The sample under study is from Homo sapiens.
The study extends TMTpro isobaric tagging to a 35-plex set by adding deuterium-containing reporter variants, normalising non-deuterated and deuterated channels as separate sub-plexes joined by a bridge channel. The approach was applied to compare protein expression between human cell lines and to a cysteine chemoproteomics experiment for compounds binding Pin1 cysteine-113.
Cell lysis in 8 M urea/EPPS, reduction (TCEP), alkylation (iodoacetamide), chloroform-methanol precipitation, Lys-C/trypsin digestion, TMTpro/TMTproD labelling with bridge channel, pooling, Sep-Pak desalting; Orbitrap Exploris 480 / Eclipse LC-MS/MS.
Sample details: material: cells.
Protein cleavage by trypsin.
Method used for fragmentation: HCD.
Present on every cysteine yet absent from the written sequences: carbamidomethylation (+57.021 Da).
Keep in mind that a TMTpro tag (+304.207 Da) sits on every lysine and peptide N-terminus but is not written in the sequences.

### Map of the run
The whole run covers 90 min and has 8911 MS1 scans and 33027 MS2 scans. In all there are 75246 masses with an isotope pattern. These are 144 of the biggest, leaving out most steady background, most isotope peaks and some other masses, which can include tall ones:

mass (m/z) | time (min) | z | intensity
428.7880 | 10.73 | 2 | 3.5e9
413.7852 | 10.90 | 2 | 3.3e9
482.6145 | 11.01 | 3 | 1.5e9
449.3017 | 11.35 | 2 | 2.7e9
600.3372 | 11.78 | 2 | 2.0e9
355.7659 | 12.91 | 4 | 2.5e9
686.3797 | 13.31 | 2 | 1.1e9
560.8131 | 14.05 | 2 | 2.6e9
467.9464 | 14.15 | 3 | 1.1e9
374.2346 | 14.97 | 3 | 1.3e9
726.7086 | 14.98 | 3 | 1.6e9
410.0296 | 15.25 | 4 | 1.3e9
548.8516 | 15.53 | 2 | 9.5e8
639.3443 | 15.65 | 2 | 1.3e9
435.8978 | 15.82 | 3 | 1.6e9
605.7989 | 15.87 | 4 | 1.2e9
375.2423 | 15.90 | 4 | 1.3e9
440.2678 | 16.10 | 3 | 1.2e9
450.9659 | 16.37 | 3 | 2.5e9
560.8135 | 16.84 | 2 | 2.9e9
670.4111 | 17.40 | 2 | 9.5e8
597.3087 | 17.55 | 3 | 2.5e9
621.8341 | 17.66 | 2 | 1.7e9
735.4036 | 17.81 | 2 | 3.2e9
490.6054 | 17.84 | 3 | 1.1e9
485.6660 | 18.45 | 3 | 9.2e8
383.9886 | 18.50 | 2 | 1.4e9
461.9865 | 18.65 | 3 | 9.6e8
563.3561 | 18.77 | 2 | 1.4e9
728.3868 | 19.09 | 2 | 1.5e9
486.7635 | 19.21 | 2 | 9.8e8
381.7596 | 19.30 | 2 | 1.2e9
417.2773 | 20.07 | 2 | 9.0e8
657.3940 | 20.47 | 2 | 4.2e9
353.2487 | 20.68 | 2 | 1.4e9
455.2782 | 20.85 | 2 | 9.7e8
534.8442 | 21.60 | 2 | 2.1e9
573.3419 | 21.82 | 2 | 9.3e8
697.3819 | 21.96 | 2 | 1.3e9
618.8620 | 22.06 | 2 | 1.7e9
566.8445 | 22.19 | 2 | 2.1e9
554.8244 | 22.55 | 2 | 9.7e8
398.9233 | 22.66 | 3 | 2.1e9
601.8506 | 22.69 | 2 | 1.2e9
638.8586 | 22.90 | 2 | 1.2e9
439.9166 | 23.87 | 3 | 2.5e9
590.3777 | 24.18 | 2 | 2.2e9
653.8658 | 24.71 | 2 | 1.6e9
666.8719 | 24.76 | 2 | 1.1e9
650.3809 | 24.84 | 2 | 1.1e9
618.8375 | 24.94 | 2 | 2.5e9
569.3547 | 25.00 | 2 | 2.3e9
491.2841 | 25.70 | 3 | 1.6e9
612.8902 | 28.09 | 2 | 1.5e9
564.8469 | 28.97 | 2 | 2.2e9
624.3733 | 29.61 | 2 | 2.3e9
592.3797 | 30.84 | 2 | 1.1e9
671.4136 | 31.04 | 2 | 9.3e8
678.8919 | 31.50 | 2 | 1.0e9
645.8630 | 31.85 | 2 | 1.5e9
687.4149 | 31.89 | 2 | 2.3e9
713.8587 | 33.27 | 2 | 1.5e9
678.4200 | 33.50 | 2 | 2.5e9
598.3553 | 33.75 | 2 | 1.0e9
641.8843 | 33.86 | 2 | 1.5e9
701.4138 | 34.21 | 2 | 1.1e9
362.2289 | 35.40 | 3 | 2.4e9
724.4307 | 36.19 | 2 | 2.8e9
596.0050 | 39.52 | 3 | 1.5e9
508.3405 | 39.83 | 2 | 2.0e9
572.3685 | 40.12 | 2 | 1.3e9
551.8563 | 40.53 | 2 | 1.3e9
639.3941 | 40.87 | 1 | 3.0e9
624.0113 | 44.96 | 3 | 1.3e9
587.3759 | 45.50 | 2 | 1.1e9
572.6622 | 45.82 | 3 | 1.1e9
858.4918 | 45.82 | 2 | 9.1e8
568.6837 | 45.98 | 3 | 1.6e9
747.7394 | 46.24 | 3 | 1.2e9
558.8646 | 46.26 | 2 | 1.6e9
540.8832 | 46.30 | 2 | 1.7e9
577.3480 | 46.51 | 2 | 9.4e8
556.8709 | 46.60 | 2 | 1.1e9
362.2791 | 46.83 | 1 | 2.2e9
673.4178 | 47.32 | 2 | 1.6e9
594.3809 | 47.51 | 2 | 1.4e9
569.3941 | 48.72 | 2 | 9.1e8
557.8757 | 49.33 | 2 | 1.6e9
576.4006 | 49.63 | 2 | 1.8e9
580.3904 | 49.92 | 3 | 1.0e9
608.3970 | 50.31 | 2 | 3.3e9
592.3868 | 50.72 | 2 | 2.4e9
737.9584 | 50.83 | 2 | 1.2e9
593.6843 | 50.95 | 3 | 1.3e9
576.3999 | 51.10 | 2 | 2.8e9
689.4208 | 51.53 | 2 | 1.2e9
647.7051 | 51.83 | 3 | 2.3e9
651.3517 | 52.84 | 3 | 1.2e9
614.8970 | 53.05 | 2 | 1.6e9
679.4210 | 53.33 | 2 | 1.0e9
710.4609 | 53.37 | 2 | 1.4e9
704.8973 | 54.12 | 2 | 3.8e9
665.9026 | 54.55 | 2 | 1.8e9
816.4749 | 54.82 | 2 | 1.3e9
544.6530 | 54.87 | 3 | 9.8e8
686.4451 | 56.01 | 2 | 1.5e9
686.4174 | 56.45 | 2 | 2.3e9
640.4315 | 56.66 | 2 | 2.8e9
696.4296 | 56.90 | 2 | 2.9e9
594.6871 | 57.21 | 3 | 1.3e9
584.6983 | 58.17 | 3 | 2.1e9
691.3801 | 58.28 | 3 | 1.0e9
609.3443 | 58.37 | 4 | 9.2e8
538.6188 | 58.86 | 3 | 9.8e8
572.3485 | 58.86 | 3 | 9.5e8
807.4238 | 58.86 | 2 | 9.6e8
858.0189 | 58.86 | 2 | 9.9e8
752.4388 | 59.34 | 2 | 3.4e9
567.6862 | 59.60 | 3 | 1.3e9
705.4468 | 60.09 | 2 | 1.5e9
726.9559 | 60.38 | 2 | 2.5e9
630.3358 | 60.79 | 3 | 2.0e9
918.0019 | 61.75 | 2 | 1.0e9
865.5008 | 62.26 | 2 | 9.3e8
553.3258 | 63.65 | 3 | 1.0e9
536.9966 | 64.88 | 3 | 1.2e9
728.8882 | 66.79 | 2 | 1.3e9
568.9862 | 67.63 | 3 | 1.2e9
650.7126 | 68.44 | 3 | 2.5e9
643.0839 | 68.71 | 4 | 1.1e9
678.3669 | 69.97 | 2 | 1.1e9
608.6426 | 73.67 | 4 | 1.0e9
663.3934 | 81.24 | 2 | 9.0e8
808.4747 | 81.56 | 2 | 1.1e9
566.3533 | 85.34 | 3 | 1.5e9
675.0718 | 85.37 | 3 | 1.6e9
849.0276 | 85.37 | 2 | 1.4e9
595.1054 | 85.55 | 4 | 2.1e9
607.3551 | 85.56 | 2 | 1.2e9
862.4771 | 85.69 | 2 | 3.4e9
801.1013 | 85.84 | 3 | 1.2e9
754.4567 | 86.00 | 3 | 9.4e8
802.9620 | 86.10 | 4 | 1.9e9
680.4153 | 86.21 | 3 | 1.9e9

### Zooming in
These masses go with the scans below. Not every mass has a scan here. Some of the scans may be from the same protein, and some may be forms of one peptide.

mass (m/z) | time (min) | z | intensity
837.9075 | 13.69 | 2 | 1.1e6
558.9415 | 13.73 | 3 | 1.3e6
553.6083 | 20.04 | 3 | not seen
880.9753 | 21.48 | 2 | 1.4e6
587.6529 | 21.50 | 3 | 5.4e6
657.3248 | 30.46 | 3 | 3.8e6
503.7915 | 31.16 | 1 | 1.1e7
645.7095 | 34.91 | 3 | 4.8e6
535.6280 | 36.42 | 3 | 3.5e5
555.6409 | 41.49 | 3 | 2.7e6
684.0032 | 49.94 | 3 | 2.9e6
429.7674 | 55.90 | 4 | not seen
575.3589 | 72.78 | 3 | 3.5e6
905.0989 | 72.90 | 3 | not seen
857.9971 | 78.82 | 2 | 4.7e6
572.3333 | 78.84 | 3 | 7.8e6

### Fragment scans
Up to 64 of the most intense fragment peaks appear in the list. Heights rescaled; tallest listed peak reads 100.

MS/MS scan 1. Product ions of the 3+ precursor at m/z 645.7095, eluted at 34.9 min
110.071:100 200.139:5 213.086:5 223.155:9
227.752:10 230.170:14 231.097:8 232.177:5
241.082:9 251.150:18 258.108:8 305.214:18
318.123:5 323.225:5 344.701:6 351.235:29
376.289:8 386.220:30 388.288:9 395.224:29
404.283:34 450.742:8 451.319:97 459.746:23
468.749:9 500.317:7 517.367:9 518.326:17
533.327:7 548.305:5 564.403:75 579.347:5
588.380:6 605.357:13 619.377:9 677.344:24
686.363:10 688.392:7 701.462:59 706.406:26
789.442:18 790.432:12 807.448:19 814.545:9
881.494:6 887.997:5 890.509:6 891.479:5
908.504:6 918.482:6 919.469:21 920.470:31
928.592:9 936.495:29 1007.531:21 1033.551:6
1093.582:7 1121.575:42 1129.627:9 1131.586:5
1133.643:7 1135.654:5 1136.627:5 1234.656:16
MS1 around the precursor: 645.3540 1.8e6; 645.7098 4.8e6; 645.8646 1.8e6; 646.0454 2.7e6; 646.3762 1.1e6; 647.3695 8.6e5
Peak assignments: imm H at 110.071; internal TE-H2O at 213.086; internal IH-CO at 223.155; internal TE at 231.097; internal IH at 251.150; intact tag at 305.214; y3 2+ at 351.235; a1 at 376.289; b1 at 404.283; y1 at 451.319; y6 2+ at 500.317; b2 at 518.326; y2 at 564.403; b3 at 605.357; b10 2+ at 686.363; b4-H2O at 688.392; y3 at 701.462; b4 at 706.406; b5-H2O at 789.442; b5-NH3 at 790.432; b5 at 807.448; y4 at 814.545; a6 at 908.504; b6-H2O at 918.482; b6-NH3 at 919.469; y5 at 928.592; b6 at 936.495; b7 at 1007.531; a8 at 1093.582; b8 at 1121.575; b9 at 1234.656
Putative peptide: VNSTTEANIHLK
Assignment confidence: 0.99

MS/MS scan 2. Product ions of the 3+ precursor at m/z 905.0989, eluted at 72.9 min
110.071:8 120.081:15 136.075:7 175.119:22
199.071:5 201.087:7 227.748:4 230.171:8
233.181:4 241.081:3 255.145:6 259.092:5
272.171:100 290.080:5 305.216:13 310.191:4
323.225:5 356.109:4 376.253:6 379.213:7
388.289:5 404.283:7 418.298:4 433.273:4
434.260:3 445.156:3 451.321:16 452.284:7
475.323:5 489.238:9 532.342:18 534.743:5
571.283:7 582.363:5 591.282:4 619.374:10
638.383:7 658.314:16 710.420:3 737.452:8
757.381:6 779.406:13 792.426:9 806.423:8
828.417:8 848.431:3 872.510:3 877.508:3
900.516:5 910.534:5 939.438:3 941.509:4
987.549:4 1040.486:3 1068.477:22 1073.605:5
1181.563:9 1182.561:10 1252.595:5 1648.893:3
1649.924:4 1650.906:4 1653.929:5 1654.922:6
Peak assignments: imm F at 120.081; y1 at 175.119; internal AE at 201.087; internal EE-H2O at 241.081; y2-NH3 at 255.145; internal EE at 259.092; y2 at 272.171; internal CE at 290.080; intact tag at 305.216; b1 at 376.253; b2 at 433.273; internal AEED at 445.156; b3 at 532.342; y5 at 571.283; b4 at 619.374; y6 at 658.314; y7 at 757.381; b5 at 779.406; y8 at 828.417; b6 at 939.438; y9 at 941.509; a7 at 1040.486; b7 at 1068.477; b8 at 1181.563; b8 13C at 1182.561; b9 at 1252.595
Putative peptide: AGVSCCELAEEDFLAVSPSDPR
Assignment confidence: 0.99

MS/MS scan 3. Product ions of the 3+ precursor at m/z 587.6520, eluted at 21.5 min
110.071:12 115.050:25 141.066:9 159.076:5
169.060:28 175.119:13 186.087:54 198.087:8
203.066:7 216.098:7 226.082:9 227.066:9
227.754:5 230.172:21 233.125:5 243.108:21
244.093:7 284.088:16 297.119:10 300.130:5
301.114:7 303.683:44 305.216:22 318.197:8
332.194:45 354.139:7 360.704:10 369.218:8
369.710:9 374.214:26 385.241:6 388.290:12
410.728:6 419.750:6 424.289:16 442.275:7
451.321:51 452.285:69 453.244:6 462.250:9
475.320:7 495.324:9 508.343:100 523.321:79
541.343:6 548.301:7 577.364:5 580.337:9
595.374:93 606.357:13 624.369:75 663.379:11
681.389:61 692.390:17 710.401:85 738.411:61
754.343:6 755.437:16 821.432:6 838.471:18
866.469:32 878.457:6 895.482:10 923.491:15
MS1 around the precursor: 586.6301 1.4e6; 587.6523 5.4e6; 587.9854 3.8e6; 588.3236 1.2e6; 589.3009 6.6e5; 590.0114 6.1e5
Peak assignments: internal GG at 115.050; internal TG-H2O at 141.066; internal TG at 159.076; internal GQ at 186.087; internal TGG-H2O at 198.087; internal DS at 203.066; internal TGG at 216.098; internal GGQ at 243.108; internal QD at 244.093; internal GGQG at 300.130; internal GQD at 301.114; intact tag at 305.216; y5-H2O 2+ at 410.728; a1 at 424.289; y1 at 451.321; b1 at 452.285; a2 at 495.324; y2 at 508.343; b2 at 523.321; y3-H2O at 577.364; y3 at 595.374; b3-H2O at 606.357; b3 at 624.369; b4-H2O at 663.379; b4 at 681.389; y4-H2O at 692.390; y4 at 710.401; b5 at 738.411; y5-NH3 at 821.432; a6 at 838.471; b6 at 866.469; y6-NH3 at 878.457; y6 at 895.482; b7 at 923.491
Putative peptide: FATGGQGQDSGK
Assignment confidence: 0.99

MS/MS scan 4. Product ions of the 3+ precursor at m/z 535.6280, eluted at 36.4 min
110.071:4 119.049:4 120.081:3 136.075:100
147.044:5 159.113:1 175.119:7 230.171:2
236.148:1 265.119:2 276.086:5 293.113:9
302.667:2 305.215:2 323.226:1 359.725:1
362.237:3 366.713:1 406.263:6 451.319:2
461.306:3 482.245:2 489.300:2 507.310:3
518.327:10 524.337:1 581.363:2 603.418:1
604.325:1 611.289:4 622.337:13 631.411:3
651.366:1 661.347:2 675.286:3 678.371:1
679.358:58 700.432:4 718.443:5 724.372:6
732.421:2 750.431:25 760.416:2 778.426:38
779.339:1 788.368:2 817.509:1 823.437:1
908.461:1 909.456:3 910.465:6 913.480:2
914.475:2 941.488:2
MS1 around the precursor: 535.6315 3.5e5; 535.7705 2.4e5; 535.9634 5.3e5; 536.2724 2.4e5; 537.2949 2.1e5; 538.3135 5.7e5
Peak assignments: imm H at 110.071; y1 at 175.119; intact tag at 305.215; b1 at 362.237; b2 at 461.306; y4-CH4SO at 482.245; b3 at 518.327; a4 at 603.418; y5-CH4SO at 611.289; y11 2+ at 622.337; b4 at 631.411; y5 at 675.286; b5-H2O at 700.432; b5 at 718.443; y6-CH4SO at 724.372; y6 at 788.368; b6 at 817.509
Putative peptide: GVGISVLEM(+15.99)SHR
Assignment confidence: 0.90

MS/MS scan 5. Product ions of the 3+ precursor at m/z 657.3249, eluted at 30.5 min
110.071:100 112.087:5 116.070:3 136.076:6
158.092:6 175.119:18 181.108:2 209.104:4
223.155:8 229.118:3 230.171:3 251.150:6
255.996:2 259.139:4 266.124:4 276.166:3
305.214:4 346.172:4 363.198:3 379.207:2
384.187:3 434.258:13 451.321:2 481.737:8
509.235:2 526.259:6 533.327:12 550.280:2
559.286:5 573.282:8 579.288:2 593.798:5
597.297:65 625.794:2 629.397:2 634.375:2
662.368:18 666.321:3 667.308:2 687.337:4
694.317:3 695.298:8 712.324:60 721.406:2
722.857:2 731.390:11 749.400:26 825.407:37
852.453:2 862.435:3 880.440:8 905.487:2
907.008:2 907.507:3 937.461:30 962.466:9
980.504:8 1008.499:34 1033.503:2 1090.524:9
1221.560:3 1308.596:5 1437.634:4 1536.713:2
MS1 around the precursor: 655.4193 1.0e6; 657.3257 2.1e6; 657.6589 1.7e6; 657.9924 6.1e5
Peak assignments: imm H at 110.071; imm R-NH3 at 112.087; imm Y at 136.076; y1-NH3 at 158.092; y1 at 175.119; internal AH-CO at 181.108; internal AH at 209.104; internal HL-CO at 223.155; internal VE at 229.118; internal HL at 251.150; y2-NH3 at 259.139; internal GAH at 266.124; y2 at 276.166; intact tag at 305.214; y3-NH3 at 346.172; y3 at 363.198; internal GAHL at 379.207; b1 at 434.258; y8 2+ at 481.737; y4-NH3 at 509.235; y4 at 526.259; b2 at 533.327; b8 2+ at 573.282; y5-H2O at 579.288; y5 at 597.297; a3 at 634.375; b3 at 662.368; b10 2+ at 687.337; y6-H2O at 694.317; y6-NH3 at 695.298; y6 at 712.324; a4 at 721.406; b11 2+ at 722.857; b4-H2O at 731.390; b4 at 749.400; y7 at 825.407; b5-H2O at 862.435; b5 at 880.440; b6 at 937.461; y8 at 962.466; a7 at 980.504; b7 at 1008.499; y9 at 1033.503; y10 at 1090.524; y11 at 1221.560; y12 at 1308.596; y13 at 1437.634; y14 at 1536.713
Putative peptide: EVESMGAHLN(+0.98)AYSTR
Assignment confidence: 0.99

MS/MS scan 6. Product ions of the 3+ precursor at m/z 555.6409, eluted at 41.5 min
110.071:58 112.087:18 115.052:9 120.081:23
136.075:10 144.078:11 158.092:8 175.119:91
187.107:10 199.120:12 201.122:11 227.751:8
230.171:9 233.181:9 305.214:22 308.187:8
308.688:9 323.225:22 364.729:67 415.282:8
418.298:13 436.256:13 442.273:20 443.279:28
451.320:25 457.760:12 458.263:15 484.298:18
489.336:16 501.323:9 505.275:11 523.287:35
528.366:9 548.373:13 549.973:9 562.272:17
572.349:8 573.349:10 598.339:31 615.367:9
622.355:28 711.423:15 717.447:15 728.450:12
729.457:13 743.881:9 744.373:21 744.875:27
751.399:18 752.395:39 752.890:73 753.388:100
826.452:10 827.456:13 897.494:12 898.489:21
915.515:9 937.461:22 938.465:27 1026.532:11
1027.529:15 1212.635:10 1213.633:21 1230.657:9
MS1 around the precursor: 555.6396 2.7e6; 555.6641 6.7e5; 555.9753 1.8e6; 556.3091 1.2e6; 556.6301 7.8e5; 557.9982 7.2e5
Peak assignments: imm R-NH3 at 112.087; y1-NH3 at 158.092; y1 at 175.119; intact tag at 305.214; y5 2+ at 308.187; y6 2+ at 364.729; b1 at 436.256; y8 2+ at 457.760; y4-NH3 at 484.298; y4 at 501.323; b2-H2O at 505.275; b2 at 523.287; y5-NH3 at 598.339; y5 at 615.367; b3 at 622.355; y6-NH3 at 711.423; y6 at 728.450; b4 at 751.399; y7-NH3 at 826.452; y8-NH3 at 897.494; b6 at 937.461; y9-NH3 at 1026.532; y11-NH3 at 1212.635
Putative peptide: MSVEADINGLRR
Assignment confidence: 0.99

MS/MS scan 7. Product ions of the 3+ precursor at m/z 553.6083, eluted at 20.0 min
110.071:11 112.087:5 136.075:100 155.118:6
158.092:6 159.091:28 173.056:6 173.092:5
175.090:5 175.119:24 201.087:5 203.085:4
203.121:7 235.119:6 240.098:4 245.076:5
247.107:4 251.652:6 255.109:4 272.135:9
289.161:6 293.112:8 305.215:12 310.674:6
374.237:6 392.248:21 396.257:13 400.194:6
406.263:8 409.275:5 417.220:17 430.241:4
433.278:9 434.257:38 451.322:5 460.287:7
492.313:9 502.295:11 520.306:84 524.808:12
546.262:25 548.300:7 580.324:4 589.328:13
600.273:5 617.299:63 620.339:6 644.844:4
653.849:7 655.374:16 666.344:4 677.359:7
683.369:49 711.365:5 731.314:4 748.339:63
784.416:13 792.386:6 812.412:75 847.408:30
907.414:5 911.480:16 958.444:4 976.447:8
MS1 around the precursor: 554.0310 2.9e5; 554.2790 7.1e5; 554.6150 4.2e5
Peak assignments: imm R-NH3 at 112.087; imm Y at 136.075; y1-NH3 at 158.092; internal AE-CO at 173.092; internal MA-CO at 175.090; y1 at 175.119; internal AE at 201.087; internal MA at 203.085; y2-NH3 at 272.135; y2 at 289.161; internal YE at 293.112; intact tag at 305.215; b1 at 392.248; y3-NH3 at 400.194; y3 at 417.220; a2 at 492.313; b2-H2O at 502.295; b2 at 520.306; y4 at 546.262; y5-NH3 at 600.273; y5 at 617.299; a3 at 655.374; b3-NH3 at 666.344; b3 at 683.369; y6-NH3 at 731.314; y6 at 748.339; a4 at 784.416; b4 at 812.412; y7 at 847.408; b5 at 911.480; y8-H2O at 958.444; y8 at 976.447
Putative peptide: SQYEVMAEQNR
Assignment confidence: 0.99

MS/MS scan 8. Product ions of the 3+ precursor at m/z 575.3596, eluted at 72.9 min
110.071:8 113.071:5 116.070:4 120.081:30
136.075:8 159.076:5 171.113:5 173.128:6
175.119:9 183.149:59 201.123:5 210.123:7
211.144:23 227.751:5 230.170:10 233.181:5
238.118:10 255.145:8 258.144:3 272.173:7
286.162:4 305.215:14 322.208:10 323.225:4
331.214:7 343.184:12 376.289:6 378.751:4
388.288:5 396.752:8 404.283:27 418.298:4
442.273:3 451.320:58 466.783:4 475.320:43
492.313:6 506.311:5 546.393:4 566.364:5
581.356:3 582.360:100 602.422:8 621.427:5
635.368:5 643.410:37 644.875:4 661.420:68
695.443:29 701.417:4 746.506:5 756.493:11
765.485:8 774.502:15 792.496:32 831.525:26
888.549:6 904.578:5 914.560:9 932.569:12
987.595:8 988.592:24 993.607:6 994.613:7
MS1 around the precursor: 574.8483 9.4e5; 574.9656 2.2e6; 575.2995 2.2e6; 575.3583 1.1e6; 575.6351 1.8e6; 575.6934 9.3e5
Peak assignments: internal GT at 159.076; internal AV at 171.113; internal SL-CO at 173.128; internal PI-CO at 183.149; internal SL at 201.123; internal PI at 211.144; internal AVS at 258.144; intact tag at 305.215; a1 at 376.289; y4 2+ at 396.752; b1 at 404.283; y1 at 451.320; y6-H2O 2+ at 466.783; b2 at 475.320; a3 at 546.393; y2 at 582.360; b4-H2O at 643.410; b4 at 661.420; y3 at 695.443; a5 at 746.506; b5-H2O at 756.493; b5 at 774.502; y4 at 792.496; b6 at 831.525; a7 at 904.578; b7-H2O at 914.560; b7 at 932.569
Putative peptide: VAVSLGTPIMK
Assignment confidence: 0.99

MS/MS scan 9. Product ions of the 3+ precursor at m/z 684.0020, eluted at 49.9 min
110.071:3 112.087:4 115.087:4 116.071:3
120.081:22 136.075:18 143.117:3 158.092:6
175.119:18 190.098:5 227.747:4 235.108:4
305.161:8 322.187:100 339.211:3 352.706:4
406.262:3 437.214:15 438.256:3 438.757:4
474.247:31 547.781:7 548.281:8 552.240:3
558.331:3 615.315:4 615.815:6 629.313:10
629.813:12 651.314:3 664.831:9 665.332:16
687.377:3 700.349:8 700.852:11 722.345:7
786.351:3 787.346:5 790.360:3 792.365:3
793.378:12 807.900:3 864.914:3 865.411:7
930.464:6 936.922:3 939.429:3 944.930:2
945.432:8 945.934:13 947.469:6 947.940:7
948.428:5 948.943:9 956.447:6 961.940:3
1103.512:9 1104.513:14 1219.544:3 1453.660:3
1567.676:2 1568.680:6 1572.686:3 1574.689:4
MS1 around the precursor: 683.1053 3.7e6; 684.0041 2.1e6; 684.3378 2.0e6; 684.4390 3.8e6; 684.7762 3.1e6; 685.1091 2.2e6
Peak assignments: imm R-NH3 at 112.087; imm F at 120.081; imm Y at 136.075; y1-NH3 at 158.092; y1 at 175.119; internal YA at 235.108; y2-NH3 at 305.161; y2 at 322.187; b3 2+ at 352.706; y3 at 437.214; b5 2+ at 474.247; b6 2+ at 547.781; b6 2+ 13C at 548.281; y4 at 552.240; b2-NH3 at 558.331; b7 2+ at 629.313; b7 2+ 13C at 629.813; y5 at 651.314; b8 2+ at 664.831; b3-NH3 at 687.377; b9 2+ at 700.349; b9 2+ 13C at 700.852; y6 at 722.345; y7 at 793.378; b12 2+ at 864.914; b5-NH3 at 930.464; y8-NH3 at 939.429; y8 at 956.447; y9 at 1103.512
Putative peptide: RNEQDFYAAVDDFR
Assignment confidence: 0.99

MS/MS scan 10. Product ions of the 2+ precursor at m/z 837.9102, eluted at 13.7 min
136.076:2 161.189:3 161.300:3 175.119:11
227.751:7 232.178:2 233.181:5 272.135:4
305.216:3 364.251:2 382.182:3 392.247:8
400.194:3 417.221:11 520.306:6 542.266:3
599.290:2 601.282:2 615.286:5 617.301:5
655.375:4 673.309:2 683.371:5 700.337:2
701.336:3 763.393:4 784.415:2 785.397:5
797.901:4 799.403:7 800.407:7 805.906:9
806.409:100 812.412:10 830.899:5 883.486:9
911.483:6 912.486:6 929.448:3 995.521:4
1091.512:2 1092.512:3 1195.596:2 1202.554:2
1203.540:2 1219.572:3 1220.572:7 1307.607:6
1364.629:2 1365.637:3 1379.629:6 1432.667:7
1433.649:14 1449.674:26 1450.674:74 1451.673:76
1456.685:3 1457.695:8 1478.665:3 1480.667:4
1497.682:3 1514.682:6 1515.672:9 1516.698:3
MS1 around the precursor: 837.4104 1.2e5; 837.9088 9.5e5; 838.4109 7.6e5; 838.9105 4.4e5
Relative to scan 7, the neutral mass is about 16.00 Da heavier. Shared peaks include that scan's b1, b2, b3, b4, b5, y1, y3 and y5.
Peak assignments: imm Y at 136.076; y1 at 175.119; y2-NH3 at 272.135; intact tag at 305.216; a1 at 364.251; b1 at 392.247; y3-NH3 at 400.194; y3 at 417.221; b2 at 520.306; y5-H2O at 599.290; y5 at 617.301; a3 at 655.375; b3 at 683.371; y6-CH4SO at 700.337; a4 at 784.415; y7-CH4SO at 799.403; y7-CH4SO 13C at 800.407; precursor-CH4SO 2+ at 805.906; b4 at 812.412; a5 at 883.486; b5 at 911.483; b5 13C at 912.486; y9-CH4SO at 1091.512; y9-CH4SO 13C at 1092.512; y10-CH4SO at 1219.572
Putative peptide: SQYEVM(+15.99)AEQNR
Assignment confidence: 0.90

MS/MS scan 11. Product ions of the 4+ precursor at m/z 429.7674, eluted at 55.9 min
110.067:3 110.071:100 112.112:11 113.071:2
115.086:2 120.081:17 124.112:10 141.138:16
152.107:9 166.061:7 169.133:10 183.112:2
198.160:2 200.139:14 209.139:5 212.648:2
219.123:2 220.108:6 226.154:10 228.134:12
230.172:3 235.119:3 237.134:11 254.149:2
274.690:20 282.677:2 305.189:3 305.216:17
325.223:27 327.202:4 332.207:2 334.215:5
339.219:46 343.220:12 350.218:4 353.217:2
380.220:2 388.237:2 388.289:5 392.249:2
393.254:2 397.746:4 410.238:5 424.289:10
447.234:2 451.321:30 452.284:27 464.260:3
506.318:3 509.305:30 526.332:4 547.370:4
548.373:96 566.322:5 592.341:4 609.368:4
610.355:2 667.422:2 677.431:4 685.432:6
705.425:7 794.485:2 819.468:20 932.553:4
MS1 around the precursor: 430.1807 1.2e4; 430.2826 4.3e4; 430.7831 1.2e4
Peak assignments: imm H at 110.071; imm F at 120.081; internal IN-CO at 200.139; internal VH-CO at 209.139; internal IN at 228.134; internal HP at 235.119; internal VH at 237.134; internal GT(-18.01)I at 254.149; y2 2+ at 274.690; intact tag at 305.216; internal NIV at 327.202; y3 2+ at 343.220; internal IVH at 350.218; a1 at 424.289; y1 at 451.321; b1 at 452.284; internal NIVH at 464.260; y6 2+ at 506.318; b2 at 509.305; y2 at 548.373; b3 at 592.341; y3-H2O at 667.422; a4 at 677.431; y3 at 685.432; b4 at 705.425; b5 at 819.468; b6 at 932.553
Putative peptide: FGT(-18.01)INIVHPK
Assignment confidence: 0.80
Other possibilities: anything else, probability 0.20

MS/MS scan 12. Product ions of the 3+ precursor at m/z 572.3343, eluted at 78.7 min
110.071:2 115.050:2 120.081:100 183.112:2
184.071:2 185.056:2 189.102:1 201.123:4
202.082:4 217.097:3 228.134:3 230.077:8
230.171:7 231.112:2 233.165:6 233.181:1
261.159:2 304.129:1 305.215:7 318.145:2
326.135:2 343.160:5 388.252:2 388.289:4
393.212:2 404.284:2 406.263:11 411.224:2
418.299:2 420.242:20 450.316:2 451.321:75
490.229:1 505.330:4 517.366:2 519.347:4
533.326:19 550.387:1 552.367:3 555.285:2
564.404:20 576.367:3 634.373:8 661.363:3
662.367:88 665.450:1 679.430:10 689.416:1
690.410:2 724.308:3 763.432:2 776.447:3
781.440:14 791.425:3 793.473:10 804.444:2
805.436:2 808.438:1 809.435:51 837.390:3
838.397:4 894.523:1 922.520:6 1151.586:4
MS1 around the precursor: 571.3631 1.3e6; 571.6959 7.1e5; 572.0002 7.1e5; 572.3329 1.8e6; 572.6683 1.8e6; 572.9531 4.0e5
Peak assignments: imm F at 120.081; internal ND-CO at 202.082; internal LN at 228.134; internal ND at 230.077; internal FL-CO at 233.165; internal FL at 261.159; intact tag at 305.215; internal LND at 343.160; b1 at 420.242; y1 at 451.321; internal FLND at 490.229; a2 at 505.330; b2 at 533.326; y2 at 564.404; a3 at 634.373; b3 at 662.367; y3 at 679.430; y4-NH3 at 776.447; a4 at 781.440; b4-H2O at 791.425; y4 at 793.473; b4 at 809.435; a5 at 894.523; b5 at 922.520; b7 at 1151.586
Putative peptide: DIEFLNDIK
Assignment confidence: 0.99

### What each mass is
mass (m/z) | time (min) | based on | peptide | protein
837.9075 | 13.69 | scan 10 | SQYEVM(+15.99)AEQNR | KRT19 (or a close relative)
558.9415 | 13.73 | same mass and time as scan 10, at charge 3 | SQYEVM(+15.99)AEQNR | KRT19 (or a close relative)
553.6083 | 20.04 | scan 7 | SQYEVMAEQNR | KRT19 (or a close relative)
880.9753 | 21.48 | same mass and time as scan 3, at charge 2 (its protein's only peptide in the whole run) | FATGGQGQDSGK | HIRA (rests on one peptide)
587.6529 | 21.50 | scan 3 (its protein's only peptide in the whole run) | FATGGQGQDSGK | HIRA (rests on one peptide)
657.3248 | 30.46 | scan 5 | EVESMGAHLN(+0.98)AYSTR | UQCRC1
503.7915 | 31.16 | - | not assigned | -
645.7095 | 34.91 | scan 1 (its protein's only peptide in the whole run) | VNSTTEANIHLK | KIAA0753 (rests on one peptide)
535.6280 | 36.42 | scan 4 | GVGISVLEM(+15.99)SHR | PSAT1
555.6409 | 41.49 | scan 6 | MSVEADINGLRR | KRT19 (or a close relative)
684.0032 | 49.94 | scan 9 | RNEQDFYAAVDDFR | ECT2
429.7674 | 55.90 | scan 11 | FGT(-18.01)INIVHPK (uncertain) | PSAT1, if the peptide is right
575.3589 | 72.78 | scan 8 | VAVSLGTPIMK | ECT2
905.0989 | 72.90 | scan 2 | AGVSCCELAEEDFLAVSPSDPR | NSUN5
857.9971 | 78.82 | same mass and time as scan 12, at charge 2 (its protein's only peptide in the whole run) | DIEFLNDIK | PUS10 (rests on one peptide)
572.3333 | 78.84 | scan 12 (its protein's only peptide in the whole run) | DIEFLNDIK | PUS10 (rests on one peptide)

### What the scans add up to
- Scans 6, 7 and 10: 2 peptides of Keratin, type I cytoskeletal 19 (KRT19, P08727). These scans cover residues 177-188 and 254-264 of its 400 residues. 1 of the peptides could also come from a close relative.
- Scans 8 and 9: 2 peptides of Protein ECT2 (ECT2, Q9H8V3). These scans cover residues 229-239 and 250-263 of its 914 residues.